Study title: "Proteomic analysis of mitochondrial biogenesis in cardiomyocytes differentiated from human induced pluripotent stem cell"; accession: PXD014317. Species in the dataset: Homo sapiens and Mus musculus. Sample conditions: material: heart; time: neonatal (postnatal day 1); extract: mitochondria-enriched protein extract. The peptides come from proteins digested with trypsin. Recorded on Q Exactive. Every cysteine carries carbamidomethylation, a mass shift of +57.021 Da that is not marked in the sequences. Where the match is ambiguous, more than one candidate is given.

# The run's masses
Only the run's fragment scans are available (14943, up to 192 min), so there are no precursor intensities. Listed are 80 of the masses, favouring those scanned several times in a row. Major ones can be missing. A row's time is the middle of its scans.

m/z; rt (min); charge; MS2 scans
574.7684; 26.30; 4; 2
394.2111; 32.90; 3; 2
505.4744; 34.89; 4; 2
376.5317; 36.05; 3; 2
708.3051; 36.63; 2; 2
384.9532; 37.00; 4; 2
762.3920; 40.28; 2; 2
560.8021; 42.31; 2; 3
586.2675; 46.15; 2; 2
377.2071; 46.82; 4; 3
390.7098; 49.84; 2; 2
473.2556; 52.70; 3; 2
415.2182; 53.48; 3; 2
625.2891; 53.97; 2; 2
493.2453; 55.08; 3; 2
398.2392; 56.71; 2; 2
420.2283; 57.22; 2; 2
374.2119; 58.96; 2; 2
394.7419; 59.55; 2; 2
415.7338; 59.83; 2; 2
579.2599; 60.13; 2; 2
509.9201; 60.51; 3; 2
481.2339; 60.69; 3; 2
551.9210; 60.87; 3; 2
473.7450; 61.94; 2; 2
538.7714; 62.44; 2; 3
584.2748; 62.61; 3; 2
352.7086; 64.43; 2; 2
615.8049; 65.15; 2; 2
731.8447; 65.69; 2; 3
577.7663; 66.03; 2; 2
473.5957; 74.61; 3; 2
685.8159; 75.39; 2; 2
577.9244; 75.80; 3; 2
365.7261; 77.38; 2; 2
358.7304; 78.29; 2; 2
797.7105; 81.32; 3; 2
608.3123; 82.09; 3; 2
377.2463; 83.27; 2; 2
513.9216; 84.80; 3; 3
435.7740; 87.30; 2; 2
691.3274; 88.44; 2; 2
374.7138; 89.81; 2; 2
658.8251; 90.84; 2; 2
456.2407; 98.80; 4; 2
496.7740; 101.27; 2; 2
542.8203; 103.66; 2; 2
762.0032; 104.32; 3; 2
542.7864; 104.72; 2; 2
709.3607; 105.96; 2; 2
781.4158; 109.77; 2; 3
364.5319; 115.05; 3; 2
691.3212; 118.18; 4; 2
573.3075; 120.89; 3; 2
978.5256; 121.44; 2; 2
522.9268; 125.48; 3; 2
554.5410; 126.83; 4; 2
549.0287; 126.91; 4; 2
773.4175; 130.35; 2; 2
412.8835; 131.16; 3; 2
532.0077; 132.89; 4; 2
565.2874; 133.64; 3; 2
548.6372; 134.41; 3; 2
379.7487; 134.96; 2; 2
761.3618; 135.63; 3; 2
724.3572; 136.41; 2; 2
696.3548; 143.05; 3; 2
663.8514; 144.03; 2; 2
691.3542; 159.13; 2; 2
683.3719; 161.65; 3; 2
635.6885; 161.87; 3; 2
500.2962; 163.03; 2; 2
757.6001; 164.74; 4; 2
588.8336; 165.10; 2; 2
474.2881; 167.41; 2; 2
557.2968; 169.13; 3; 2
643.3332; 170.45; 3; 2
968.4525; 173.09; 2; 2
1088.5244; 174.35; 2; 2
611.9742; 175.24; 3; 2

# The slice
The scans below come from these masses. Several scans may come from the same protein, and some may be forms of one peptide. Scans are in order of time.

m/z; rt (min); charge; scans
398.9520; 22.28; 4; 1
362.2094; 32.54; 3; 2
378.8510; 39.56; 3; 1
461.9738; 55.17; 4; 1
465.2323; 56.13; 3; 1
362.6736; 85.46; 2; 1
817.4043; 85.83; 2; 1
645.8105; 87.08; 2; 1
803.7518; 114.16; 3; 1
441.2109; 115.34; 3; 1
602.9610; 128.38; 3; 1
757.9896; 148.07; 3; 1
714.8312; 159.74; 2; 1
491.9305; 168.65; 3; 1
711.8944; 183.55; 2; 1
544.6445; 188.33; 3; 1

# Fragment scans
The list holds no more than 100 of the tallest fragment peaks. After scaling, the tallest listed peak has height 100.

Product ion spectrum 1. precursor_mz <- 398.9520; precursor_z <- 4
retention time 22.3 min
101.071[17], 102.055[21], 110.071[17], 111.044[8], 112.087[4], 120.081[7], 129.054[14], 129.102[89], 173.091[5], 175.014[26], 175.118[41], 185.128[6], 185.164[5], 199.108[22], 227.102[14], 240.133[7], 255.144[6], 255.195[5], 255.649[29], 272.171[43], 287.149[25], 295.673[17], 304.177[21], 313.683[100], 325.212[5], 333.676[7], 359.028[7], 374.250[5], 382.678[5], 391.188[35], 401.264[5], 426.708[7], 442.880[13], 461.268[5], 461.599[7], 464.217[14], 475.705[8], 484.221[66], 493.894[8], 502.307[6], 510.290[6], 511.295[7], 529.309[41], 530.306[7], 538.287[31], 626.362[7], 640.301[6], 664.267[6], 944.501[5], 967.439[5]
Shortlist: {"FRPHQDADPEKPR": "99%"}
From: Cell surface hyaluronidase (Cemip2, Q5FWI3)
Ion assignments:
- 101.071: immonium Q
- 102.055: immonium E
- 110.071: immonium H
- 112.087: immonium R-17
- 120.081: immonium F
- 175.118: y1
- 199.108: int(PE-28)
- 227.102: int(PE)
- 255.144: y2-17
- 272.171: y2
- 287.149: b2-17
- 304.177: b2
- 313.683: y5(2+)
- 333.676: b5(2+)
- 382.678: b6-17(2+)
- 391.188: b6(2+)
- 426.708: b7(2+)
- 475.705: b8-17(2+)
- 484.221: b8(2+)
- 510.290: a4
- 511.295: y4-18
- 529.309: y4
- 538.287: b4
- 626.362: y5
- 664.267: int(PHQDAD)
- 967.439: b8

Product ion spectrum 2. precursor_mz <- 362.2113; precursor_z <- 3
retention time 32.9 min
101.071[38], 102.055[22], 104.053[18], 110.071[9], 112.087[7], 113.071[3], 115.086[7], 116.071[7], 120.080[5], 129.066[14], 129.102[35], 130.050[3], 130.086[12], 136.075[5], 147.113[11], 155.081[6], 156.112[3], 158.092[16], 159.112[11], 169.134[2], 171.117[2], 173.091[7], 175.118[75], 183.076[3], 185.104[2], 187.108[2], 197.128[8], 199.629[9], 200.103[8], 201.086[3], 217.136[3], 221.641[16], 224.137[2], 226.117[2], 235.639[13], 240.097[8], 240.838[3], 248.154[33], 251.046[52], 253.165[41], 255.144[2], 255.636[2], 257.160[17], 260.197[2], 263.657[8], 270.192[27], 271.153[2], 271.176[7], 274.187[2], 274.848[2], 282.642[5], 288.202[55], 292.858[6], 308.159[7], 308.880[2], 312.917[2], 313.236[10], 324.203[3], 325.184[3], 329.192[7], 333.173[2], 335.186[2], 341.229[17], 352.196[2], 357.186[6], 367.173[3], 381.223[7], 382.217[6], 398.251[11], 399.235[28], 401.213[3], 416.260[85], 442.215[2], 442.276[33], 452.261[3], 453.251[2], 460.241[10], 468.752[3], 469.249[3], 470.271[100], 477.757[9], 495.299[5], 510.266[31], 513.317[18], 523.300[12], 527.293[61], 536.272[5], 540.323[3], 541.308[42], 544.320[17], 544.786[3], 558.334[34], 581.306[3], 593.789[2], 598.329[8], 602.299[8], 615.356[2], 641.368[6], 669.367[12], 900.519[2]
Shortlist: {"LRAEAQQLR": "99%"}
From: Hsp90 co-chaperone Cdc37 (Cdc37, Q61081)
Ion assignments:
- 101.071: immonium Q
- 102.055: immonium E
- 112.087: immonium R-17
- 158.092: y1-17
- 171.117: b3(2+)
- 173.091: int(AE-28)
- 175.118: y1
- 183.076: int(AE-18)
- 200.103: int(AQ)
- 201.086: int(AE)
- 235.639: b4(2+)
- 253.165: b2-17
- 270.192: b2
- 271.176: y2-17
- 288.202: y2
- 313.236: a3
- 324.203: b3-17
- 335.186: b6(2+)
- 341.229: b3
- 357.186: int(RAE)
- 398.251: y3-18
- 399.235: y3-17
- 416.260: y3
- 442.276: a4
- 452.261: b4-18
- 470.271: b4
- 477.757: y8-17(2+)
- 513.317: a5
- 523.300: b5-18
- 527.293: y4-17
- 541.308: b5
- 544.320: y4
- 598.329: y5-17
- 615.356: y5
- 641.368: a6
- 669.367: b6

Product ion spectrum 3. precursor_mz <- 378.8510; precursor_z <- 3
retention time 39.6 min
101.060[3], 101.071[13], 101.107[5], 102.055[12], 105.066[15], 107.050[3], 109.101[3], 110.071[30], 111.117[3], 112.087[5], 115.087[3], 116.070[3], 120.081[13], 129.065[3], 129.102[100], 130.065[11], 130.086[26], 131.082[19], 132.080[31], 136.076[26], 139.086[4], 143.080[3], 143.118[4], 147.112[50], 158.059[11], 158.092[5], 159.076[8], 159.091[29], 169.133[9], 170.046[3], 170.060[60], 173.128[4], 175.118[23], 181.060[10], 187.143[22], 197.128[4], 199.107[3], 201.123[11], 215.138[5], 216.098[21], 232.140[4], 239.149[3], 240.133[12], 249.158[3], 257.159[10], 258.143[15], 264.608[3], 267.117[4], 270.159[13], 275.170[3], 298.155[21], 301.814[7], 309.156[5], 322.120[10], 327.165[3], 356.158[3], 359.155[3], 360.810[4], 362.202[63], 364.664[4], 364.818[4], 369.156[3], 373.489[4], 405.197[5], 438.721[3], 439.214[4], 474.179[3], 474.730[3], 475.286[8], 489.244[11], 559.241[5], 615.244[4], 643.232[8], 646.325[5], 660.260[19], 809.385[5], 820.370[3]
Shortlist: {"WKDDDISQK": "99%"}
From: Holocytochrome c-type synthase (Hccs, P53702)
Ion assignments:
- 101.071: immonium Q
- 101.107: immonium K
- 129.102: y1-18
- 130.086: y1-17
- 147.112: y1
- 158.092: b2(2+)
- 159.091: immonium W
- 257.159: y2-18
- 258.143: y2-17
- 264.608: b4-17(2+)
- 275.170: y2
- 298.155: b2-17
- 322.120: b5-17(2+)
- 359.155: int(KDD)
- 362.202: y3
- 474.179: int(KDDD)
- 474.730: y8(2+)
- 475.286: y4
- 643.232: b5-17
- 660.260: b5
- 820.370: y7

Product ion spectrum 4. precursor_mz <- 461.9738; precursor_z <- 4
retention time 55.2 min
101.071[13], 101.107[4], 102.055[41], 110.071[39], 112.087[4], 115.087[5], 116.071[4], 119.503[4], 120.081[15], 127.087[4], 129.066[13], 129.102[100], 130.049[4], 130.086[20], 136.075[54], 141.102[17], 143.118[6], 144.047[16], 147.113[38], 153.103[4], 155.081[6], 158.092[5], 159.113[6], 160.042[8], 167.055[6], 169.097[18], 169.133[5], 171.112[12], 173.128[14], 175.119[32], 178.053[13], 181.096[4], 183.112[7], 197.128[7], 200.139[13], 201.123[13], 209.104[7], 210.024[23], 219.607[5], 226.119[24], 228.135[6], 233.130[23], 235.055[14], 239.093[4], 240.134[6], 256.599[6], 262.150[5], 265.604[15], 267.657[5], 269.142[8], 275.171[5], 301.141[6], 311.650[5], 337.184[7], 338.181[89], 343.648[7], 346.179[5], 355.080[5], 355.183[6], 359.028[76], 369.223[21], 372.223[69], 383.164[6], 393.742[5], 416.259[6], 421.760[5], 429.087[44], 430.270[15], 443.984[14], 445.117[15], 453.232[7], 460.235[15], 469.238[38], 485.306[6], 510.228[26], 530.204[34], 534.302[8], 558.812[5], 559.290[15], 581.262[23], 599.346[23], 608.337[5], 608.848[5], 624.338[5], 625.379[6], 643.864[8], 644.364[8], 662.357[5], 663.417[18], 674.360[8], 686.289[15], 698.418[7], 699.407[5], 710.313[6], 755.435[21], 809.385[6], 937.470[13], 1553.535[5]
Shortlist: {"KADGVHTVEPTEAGDYR": "99%"}
From: Transmembrane emp24 domain-containing protein 1 (Tmed1, Q3V009)
Ion assignments:
- 101.107: a1
- 102.055: immonium E
- 110.071: immonium H
- 112.087: immonium R-17
- 136.075: immonium Y
- 158.092: y1-17
- 175.119: y1
- 183.112: b2-17
- 200.139: b2
- 338.181: y2
- 346.179: b7-18(2+)
- 355.183: b7(2+)
- 460.235: b9-18(2+)
- 469.238: b9(2+)
- 510.228: y4
- 559.290: b11-18(2+)
- 581.262: y5
- 710.313: y6
- 937.470: b9
Further peaks fit a co-eluting peptide: AHSSM[Oxidation]VGVNLPQK [z=3] - y1 147.113, b2 209.104, y2 275.171, y3 372.223, b4 383.164, y4 485.306, b5 530.204, y5 599.346, b7 686.289, y6 698.418, y7 755.435

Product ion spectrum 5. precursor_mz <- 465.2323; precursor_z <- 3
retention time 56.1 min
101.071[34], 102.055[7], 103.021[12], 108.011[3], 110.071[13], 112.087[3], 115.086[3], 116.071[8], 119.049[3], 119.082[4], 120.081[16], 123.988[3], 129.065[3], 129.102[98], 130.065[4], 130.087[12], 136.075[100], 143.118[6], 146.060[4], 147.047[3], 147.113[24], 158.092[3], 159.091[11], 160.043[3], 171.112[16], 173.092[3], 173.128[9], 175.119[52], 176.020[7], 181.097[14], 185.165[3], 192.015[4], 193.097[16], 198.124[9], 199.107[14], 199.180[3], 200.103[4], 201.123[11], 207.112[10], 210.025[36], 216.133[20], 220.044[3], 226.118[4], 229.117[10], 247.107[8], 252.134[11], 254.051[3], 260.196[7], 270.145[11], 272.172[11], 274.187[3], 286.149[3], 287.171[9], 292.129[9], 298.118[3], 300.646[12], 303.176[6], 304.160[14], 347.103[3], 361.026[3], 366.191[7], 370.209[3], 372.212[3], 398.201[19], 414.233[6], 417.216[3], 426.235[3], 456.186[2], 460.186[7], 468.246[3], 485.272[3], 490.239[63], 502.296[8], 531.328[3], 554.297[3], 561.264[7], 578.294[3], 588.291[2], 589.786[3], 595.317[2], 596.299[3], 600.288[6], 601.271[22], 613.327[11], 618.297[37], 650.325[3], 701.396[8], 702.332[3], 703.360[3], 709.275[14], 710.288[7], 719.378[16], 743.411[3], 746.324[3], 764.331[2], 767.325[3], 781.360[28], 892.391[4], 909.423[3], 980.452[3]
Shortlist: {"SKPTAQYQWER": "98%"}
From: Endothelial cell-selective adhesion molecule (Esam, Q925F2)
Ion assignments:
- 101.071: immonium Q
- 102.055: immonium E
- 112.087: immonium R-17
- 136.075: immonium Y
- 158.092: y1-17
- 159.091: immonium W
- 173.092: int(TA)
- 175.119: y1
- 198.124: b2-18
- 199.107: b2-17
- 200.103: int(AQ)
- 216.133: b2
- 252.134: int(PTA-18)
- 270.145: int(PTA)
- 286.149: y2-18
- 292.129: int(QY)
- 300.646: y4-18(2+)
- 304.160: y2
- 398.201: int(PTAQ)
- 414.233: b4
- 468.246: b5-17
- 485.272: b5
- 490.239: y3
- 561.264: int(PTAQY)
- 589.786: y9(2+)
- 595.317: b6-18
- 596.299: b6-17
- 600.288: y4-18
- 601.271: y4-17
- 613.327: b6
- 618.297: y4
- 764.331: y5-17
- 781.360: y5
- 892.391: y6-17
- 909.423: y6
- 980.452: y7

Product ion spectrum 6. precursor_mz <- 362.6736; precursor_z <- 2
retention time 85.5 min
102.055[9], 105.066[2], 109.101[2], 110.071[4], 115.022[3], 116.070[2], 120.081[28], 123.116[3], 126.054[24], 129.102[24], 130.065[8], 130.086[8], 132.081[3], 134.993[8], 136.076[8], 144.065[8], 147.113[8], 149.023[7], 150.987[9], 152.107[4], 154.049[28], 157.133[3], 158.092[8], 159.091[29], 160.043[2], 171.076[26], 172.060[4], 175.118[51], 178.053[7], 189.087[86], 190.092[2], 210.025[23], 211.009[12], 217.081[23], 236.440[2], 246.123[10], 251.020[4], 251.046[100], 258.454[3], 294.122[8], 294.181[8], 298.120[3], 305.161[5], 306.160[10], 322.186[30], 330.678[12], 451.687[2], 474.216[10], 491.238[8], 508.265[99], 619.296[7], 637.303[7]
Shortlist: {"TSTNSSK": "70%"}
From: Nucleosome-remodeling factor subunit BPTF (BPTF, Q12830, Homo sapiens), if the peptide is right
Ion assignments:
- 129.102: y1-18
- 130.086: y1-17
- 147.113: y1
- 171.076: b2-18
- 189.087: b2
- 190.092: b2 M+1

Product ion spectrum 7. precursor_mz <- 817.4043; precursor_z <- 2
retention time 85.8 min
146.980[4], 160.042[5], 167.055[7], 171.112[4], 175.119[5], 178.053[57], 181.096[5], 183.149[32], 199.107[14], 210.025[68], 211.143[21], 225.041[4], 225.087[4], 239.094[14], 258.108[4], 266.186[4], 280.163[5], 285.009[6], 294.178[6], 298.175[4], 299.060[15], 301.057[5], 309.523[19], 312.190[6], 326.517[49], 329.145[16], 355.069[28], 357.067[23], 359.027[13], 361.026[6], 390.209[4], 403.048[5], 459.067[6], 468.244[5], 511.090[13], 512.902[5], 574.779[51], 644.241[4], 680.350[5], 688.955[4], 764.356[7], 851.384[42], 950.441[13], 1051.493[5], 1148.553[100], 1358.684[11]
Shortlist: {"SSTPLPTVSSSAENTR": "99%"}
From: Lamina-associated polypeptide 2, isoforms beta/delta/epsilon/gamma (Tmpo, Q61029)
Ion assignments:
- 175.119: y1
- 258.108: b3-18
- 280.163: int(PTV-18)
- 294.178: int(TPL-18)
- 298.175: int(PTV)
- 312.190: int(TPL)
- 390.209: y3
- 468.244: b5-18
- 574.779: y11(2+)
- 764.356: y7
- 851.384: y8
- 950.441: y9
- 1051.493: y10
- 1148.553: y11
- 1358.684: y13

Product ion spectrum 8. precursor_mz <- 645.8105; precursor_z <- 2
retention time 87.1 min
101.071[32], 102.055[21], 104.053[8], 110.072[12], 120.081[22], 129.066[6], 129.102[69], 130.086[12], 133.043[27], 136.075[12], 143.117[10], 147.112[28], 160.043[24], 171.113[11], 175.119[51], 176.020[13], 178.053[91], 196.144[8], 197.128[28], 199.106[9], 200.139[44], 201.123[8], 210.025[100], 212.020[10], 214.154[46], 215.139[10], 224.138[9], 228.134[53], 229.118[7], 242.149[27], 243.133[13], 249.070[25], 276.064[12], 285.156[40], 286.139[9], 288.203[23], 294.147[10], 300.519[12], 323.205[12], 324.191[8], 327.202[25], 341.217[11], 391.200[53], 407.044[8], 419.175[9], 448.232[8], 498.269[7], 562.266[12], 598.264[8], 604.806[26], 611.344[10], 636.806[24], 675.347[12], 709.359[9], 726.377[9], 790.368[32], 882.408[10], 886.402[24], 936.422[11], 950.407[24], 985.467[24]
Shortlist: {"QLVCDLGNPM[Oxidation]K": "99%"}
From: Integrin alpha-5 (Itga5, P11688)
Ion assignments:
- 101.071: a1
- 104.053: immonium M
- 129.102: y1-18
- 130.086: y1-17
- 133.043: immonium C(cam)
- 147.112: y1
- 214.154: a2
- 224.138: b2-18
- 242.149: b2
- 285.156: int(LGN)
- 286.139: int(DLG)
- 294.147: y2
- 323.205: b3-18
- 324.191: b3-17
- 327.202: y3-64
- 341.217: b3
- 391.200: y3
- 498.269: y5-64
- 562.266: y5
- 598.264: b5-18
- 636.806: parent-18(2+)
- 675.347: y6
- 726.377: y7-64
- 790.368: y7
- 882.408: b8-18
- 886.402: y8-64
- 950.407: y8

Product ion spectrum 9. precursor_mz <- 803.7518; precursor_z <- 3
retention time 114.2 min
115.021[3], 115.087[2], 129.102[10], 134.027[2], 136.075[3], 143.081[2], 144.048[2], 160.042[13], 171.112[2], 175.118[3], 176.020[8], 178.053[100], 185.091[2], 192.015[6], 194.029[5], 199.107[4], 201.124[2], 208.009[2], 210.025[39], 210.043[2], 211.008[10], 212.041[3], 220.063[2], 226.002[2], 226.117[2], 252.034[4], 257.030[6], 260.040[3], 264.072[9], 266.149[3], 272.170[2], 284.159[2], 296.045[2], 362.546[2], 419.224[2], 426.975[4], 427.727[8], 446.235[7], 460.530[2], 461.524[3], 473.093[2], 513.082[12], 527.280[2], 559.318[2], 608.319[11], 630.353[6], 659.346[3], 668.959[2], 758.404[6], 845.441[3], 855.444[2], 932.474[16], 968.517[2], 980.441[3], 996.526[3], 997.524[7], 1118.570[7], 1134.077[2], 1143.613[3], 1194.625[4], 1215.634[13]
Shortlist: {"AAPPRPGTFTPTPSVSSQALSSPR": "99%"}
From: Endothelial cell-selective adhesion molecule (Esam, Q925F2)
Ion assignments:
- 115.087: a2
- 143.081: b2
- 175.118: y1
- 266.149: int(APP)
- 272.170: y2
- 284.159: int(PSV)
- 446.235: y4
- 559.318: y5
- 608.319: y12(2+)
- 630.353: y6
- 758.404: y7
- 845.441: y8
- 932.474: y9
- 996.526: b10
- 1118.570: y11
- 1134.077: y22(2+)
- 1194.625: b12
- 1215.634: y12

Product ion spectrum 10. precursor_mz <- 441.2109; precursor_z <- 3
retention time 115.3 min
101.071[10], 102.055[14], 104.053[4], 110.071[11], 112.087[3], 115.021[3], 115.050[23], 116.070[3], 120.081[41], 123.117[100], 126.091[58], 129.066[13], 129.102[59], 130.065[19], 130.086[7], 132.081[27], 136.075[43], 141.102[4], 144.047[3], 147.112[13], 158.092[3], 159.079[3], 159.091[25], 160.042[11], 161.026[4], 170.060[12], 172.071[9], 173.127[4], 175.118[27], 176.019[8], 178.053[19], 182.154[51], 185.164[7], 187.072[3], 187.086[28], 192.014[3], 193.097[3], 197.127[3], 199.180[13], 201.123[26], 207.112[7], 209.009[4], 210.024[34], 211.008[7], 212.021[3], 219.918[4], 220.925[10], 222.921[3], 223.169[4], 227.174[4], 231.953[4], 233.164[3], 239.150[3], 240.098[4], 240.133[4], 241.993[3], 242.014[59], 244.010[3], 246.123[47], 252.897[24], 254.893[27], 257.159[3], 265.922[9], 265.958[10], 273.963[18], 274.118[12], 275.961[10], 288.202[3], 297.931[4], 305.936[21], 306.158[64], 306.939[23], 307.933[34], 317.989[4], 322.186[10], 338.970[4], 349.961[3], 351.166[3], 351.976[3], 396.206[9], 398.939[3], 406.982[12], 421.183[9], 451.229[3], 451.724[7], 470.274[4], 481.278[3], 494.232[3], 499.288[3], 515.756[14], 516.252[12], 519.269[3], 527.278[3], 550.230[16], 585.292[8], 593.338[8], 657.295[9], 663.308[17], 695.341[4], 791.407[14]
Shortlist: {"SWEQKLEDMR": "99%"}
From: Hsp90 co-chaperone Cdc37 (Cdc37, Q61081)
Ion assignments:
- 101.071: immonium Q
- 102.055: immonium E
- 104.053: immonium M
- 112.087: immonium R-17
- 158.092: y1-17
- 159.091: immonium W
- 175.118: y1
- 246.123: a2
- 274.118: b2
- 306.158: y2
- 396.206: y6(2+)
- 421.183: y3
- 451.229: b7(2+)
- 451.724: y7-17(2+)
- 499.288: int(EQKL)
- 515.756: y8-18(2+)
- 550.230: y4
- 663.308: y5
- 791.407: y6

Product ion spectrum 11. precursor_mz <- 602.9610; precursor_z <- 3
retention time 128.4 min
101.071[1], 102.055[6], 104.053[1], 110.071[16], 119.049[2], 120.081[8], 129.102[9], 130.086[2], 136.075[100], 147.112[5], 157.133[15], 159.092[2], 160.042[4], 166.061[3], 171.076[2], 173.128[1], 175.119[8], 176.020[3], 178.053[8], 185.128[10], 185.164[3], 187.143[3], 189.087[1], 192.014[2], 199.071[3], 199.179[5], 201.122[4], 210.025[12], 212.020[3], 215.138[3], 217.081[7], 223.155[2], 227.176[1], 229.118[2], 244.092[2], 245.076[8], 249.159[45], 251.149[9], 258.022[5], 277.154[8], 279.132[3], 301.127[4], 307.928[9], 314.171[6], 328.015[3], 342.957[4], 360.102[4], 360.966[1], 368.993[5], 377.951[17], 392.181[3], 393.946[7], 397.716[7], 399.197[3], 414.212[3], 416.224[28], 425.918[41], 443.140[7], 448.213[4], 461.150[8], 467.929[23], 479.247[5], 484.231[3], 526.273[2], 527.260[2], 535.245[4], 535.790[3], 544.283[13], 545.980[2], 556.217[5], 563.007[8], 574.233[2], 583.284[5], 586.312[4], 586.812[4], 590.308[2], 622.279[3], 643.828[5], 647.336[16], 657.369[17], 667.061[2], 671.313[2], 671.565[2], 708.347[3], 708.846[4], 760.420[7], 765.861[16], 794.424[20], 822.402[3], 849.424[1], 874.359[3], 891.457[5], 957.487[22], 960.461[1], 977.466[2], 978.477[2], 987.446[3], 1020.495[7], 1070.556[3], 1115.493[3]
Shortlist: {"YLDEDTIYHLQPSGR": "99%"}
From: S-adenosylmethionine synthase isoform type-2 (Mat2a, Q3THS6)
Ion assignments:
- 101.071: immonium Q
- 102.055: immonium E
- 110.071: immonium H
- 136.075: immonium Y
- 175.119: y1
- 187.143: int(TI-28)
- 189.087: int(DT-28)
- 199.071: int(DT-18)
- 201.122: int(LD-28)
- 215.138: int(TI)
- 217.081: int(DT)
- 223.155: int(HL-28)
- 229.118: int(LD)
- 245.076: int(DE)
- 249.159: a2
- 251.149: int(HL)
- 277.154: b2
- 301.127: int(YH)
- 360.102: int(DED)
- 392.181: b3
- 397.716: y7(2+)
- 399.197: y4-17
- 414.212: int(IYH)
- 416.224: y4
- 461.150: int(DEDT)
- 479.247: y8(2+)
- 526.273: y5-18
- 527.260: y5-17
- 535.790: y9(2+)
- 544.283: y5
- 586.312: y10(2+)
- 586.812: y10(2+) M+1
- 643.828: y11(2+)
- 657.369: y6
- 708.347: y12(2+)
- 708.846: y12(2+) M+1
- 765.861: y13(2+)
- 794.424: y7
- 822.402: y14(2+)
- 957.487: y8
Further peaks fit a co-eluting peptide: AIEMLGGELGSK [z=2] - y1 147.112, b2 185.128, b3 314.171, y6 590.308, y7 647.336, y8 760.420, y9 891.457, y10 1020.495

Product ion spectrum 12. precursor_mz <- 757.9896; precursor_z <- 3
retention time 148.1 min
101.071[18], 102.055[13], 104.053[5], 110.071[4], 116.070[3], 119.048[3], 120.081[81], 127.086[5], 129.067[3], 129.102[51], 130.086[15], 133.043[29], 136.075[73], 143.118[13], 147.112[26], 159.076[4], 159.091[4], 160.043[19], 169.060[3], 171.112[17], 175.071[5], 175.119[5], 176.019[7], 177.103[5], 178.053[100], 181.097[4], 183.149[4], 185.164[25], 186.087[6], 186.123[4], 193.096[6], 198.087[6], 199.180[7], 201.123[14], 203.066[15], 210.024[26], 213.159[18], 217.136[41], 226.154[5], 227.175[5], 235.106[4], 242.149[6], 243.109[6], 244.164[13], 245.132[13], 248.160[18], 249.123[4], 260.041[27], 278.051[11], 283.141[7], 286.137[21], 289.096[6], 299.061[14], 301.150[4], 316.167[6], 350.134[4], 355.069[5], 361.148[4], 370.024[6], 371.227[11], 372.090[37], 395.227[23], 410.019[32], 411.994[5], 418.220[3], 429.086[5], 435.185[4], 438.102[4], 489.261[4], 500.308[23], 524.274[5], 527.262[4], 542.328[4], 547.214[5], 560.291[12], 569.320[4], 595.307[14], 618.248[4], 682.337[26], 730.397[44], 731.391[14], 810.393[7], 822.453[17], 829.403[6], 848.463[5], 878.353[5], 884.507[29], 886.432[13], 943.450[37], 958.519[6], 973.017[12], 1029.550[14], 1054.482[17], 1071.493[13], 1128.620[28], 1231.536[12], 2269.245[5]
Shortlist: {"SDFGSAAGQGYCQGGFSAEFTK": "99%"}
From: Integrin alpha-5 (Itga5, P11688)
Ion assignments:
- 101.071: immonium Q
- 102.055: immonium E
- 116.070: y2-17(2+)
- 120.081: immonium F
- 129.102: y1-18
- 130.086: y1-17
- 133.043: immonium C(cam)
- 136.075: immonium Y
- 147.112: y1
- 175.071: a2
- 203.066: b2
- 243.109: int(GQG)
- 248.160: y2
- 350.134: b3
- 395.227: y3
- 435.185: int(FSAE)
- 524.274: y4
- 547.214: b6-18
- 595.307: y5
- 618.248: b7-18
- 682.337: y6
- 829.403: y7
- 878.353: b10
- 886.432: y8
- 943.450: y9
- 1054.482: y10-17
- 1231.536: y11

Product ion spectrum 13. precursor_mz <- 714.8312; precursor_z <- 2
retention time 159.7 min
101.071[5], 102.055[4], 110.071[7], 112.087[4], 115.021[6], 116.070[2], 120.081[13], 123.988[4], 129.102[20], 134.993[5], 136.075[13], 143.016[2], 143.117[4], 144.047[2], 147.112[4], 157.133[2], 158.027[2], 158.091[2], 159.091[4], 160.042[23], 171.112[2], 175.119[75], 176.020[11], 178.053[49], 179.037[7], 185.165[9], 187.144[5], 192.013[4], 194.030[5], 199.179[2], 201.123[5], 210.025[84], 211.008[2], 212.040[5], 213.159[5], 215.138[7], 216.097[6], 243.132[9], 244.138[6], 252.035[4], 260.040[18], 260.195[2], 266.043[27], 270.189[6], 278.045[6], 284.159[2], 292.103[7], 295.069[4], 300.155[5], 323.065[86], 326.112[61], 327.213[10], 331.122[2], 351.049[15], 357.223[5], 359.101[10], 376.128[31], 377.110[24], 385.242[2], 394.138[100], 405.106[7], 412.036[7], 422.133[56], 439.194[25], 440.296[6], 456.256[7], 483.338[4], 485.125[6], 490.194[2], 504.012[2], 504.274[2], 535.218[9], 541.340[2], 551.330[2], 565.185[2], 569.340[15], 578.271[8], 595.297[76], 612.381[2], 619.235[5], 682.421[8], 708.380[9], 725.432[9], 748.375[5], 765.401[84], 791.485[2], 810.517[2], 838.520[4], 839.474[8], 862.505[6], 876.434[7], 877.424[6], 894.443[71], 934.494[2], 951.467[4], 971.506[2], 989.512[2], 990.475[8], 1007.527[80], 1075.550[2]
Shortlist: {"TNDFGLAEEFASK": "85%"}
From: Protein TANC1 (Tanc1, Q0VGY8)
Ion assignments:
- 102.055: immonium E
- 120.081: immonium F
- 129.102: y1-18
- 147.112: y1
- 216.097: b2
- 331.122: b3
- 535.218: b5
- 876.434: y8-18
- 877.424: y8-17
- 894.443: y8
- 951.467: y9

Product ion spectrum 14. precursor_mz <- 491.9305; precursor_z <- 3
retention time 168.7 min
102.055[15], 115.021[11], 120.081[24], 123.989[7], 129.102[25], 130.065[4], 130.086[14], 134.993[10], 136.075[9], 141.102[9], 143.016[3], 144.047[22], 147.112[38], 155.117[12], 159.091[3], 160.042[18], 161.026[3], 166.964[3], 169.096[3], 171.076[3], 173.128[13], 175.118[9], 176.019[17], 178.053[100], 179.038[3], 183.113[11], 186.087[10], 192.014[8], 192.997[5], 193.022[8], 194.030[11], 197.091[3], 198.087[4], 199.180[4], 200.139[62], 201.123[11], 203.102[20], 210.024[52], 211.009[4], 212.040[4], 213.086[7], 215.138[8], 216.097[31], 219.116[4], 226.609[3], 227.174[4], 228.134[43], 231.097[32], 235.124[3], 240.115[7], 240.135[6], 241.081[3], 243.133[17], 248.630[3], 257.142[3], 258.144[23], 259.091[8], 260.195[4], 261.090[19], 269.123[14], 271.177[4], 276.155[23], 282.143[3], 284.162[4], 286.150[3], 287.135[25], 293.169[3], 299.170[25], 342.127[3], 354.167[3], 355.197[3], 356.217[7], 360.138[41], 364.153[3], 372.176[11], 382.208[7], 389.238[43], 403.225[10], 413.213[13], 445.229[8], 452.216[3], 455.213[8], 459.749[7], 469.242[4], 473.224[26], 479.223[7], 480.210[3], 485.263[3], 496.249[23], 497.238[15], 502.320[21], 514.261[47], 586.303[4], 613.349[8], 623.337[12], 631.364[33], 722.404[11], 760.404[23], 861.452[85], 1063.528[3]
Shortlist: {"NLANTVTEEILEK": "99%"}
From: Heterogeneous nuclear ribonucleoprotein Q (Syncrip, Q7TMK9)
Ion assignments:
- 102.055: immonium E
- 129.102: y1-18
- 130.086: y1-17
- 147.112: y1
- 200.139: a2
- 228.134: b2
- 258.144: y2-18
- 269.123: int(ANT-18)
- 271.177: a3
- 276.155: y2
- 282.143: b3-17
- 287.135: int(ANT)
- 299.170: b3
- 342.127: int(TEE-18)
- 354.167: int(EEI-18)
- 356.217: int(EIL)
- 360.138: int(TEE)
- 372.176: int(EEI)
- 389.238: y3
- 413.213: b4
- 473.224: int(TEEI)
- 485.263: int(EEIL)
- 496.249: b5-18
- 497.238: b5-17
- 502.320: y4
- 514.261: b5
- 613.349: y5-18
- 631.364: y5
- 760.404: y6
- 861.452: y7

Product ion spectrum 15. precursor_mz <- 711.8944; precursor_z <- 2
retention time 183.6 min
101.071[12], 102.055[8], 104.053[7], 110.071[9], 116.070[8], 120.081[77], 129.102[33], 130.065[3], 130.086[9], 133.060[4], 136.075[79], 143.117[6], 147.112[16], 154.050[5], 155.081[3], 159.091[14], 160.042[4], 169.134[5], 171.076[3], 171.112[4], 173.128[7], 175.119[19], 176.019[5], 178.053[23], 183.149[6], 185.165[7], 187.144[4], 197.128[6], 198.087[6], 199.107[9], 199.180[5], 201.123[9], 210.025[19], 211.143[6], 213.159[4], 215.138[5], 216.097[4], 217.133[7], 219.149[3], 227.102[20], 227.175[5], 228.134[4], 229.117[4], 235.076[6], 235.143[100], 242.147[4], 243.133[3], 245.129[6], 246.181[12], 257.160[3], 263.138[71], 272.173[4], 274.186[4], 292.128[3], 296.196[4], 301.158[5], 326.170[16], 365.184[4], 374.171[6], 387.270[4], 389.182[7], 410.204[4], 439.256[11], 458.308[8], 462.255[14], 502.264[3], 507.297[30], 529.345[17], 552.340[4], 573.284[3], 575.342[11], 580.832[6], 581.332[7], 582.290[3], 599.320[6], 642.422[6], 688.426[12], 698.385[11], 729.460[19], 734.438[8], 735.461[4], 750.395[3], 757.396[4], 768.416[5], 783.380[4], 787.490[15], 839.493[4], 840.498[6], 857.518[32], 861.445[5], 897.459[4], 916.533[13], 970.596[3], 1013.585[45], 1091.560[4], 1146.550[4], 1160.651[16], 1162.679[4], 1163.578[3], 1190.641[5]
Shortlist: {"YVFPEVLLSEVK": "99%"}
From: Pantetheinase (Vnn1, Q9Z0K8)
Ion assignments:
- 102.055: immonium E
- 120.081: immonium F
- 129.102: y1-18
- 130.086: y1-17
- 136.075: immonium Y
- 147.112: y1
- 173.128: int(LS-28)
- 185.165: int(VL-28)
- 199.107: int(PE-28)
- 199.180: int(LL-28)
- 201.123: int(LS)
- 213.159: int(VL)
- 227.102: int(PE)
- 227.175: int(LL)
- 229.117: int(EV)
- 235.143: a2
- 245.129: b2-18
- 246.181: y2
- 263.138: b2
- 326.170: int(PEV)
- 374.171: int(FPE)
- 410.204: b3
- 439.256: int(PEVL)
- 462.255: y4
- 507.297: y9(2+)
- 552.340: int(PEVLL)
- 575.342: y5
- 580.832: y10(2+)
- 581.332: y10(2+) M+1
- 688.426: y6
- 787.490: y7
- 916.533: y8
- 1013.585: y9
- 1160.651: y10

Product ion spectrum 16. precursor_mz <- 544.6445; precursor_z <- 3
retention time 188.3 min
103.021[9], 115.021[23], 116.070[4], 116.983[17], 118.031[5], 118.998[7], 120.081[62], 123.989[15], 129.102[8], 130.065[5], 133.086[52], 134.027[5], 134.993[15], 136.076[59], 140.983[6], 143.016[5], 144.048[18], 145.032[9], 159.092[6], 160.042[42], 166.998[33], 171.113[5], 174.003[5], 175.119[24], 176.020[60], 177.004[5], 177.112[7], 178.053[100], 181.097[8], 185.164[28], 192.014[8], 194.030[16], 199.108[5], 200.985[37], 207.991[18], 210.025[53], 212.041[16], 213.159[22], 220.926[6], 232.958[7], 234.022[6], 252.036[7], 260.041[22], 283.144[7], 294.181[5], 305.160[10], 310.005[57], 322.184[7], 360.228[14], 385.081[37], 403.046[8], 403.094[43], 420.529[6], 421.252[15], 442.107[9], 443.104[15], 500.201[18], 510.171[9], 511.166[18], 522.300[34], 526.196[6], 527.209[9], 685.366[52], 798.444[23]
Shortlist: {"VLFYPTLLYTVFR": "99%"}
From: Phosphatidylglycerophosphatase and protein-tyrosine phosphatase 1 (Ptpmt1, Q66GT5)
Ion assignments:
- 120.081: immonium F
- 136.076: immonium Y
- 175.119: y1
- 185.164: a2
- 213.159: b2
- 305.160: y2-17
- 322.184: y2
- 360.228: b3
- 421.252: y3
- 522.300: y4
- 685.366: y5
- 798.444: y6

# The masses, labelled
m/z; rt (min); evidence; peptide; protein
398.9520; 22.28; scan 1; FRPHQDADPEKPR; Cemip2
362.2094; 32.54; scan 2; LRAEAQQLR; Cdc37
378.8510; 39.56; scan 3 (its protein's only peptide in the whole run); WKDDDISQK; Hccs (rests on one peptide)
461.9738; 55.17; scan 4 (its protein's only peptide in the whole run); KADGVHTVEPTEAGDYR; Tmed1 (rests on one peptide)
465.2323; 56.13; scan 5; SKPTAQYQWER; Esam
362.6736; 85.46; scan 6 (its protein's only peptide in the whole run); TSTNSSK (uncertain); BPTF, if the peptide is right (rests on one peptide)
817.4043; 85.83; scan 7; SSTPLPTVSSSAENTR; Tmpo
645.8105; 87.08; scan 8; QLVCDLGNPM[Oxidation]K; Itga5
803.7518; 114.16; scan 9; AAPPRPGTFTPTPSVSSQALSSPR; Esam
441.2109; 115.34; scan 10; SWEQKLEDMR; Cdc37
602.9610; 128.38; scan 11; YLDEDTIYHLQPSGR; Mat2a
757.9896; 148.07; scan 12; SDFGSAAGQGYCQGGFSAEFTK; Itga5
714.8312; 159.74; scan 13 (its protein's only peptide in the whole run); TNDFGLAEEFASK; Tanc1 (rests on one peptide)
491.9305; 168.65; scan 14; NLANTVTEEILEK; Syncrip
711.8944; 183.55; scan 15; YVFPEVLLSEVK; Vnn1
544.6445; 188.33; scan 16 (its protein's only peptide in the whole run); VLFYPTLLYTVFR; Ptpmt1 (rests on one peptide)

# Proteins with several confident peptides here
- Scans 2 and 10: 2 peptides of Hsp90 co-chaperone Cdc37 (Cdc37, Q61081). These scans cover residues 85-93 and 98-107 of its 379 residues.
- Scans 5 and 9: 2 peptides of Endothelial cell-selective adhesion molecule (Esam, Q925F2). These scans cover residues 182-192 and 327-350 of its 394 residues.
- Scans 8 and 12: 2 peptides of Integrin alpha-5 (Itga5, P11688). These scans cover residues 197-218 and 731-741 of its 1053 residues.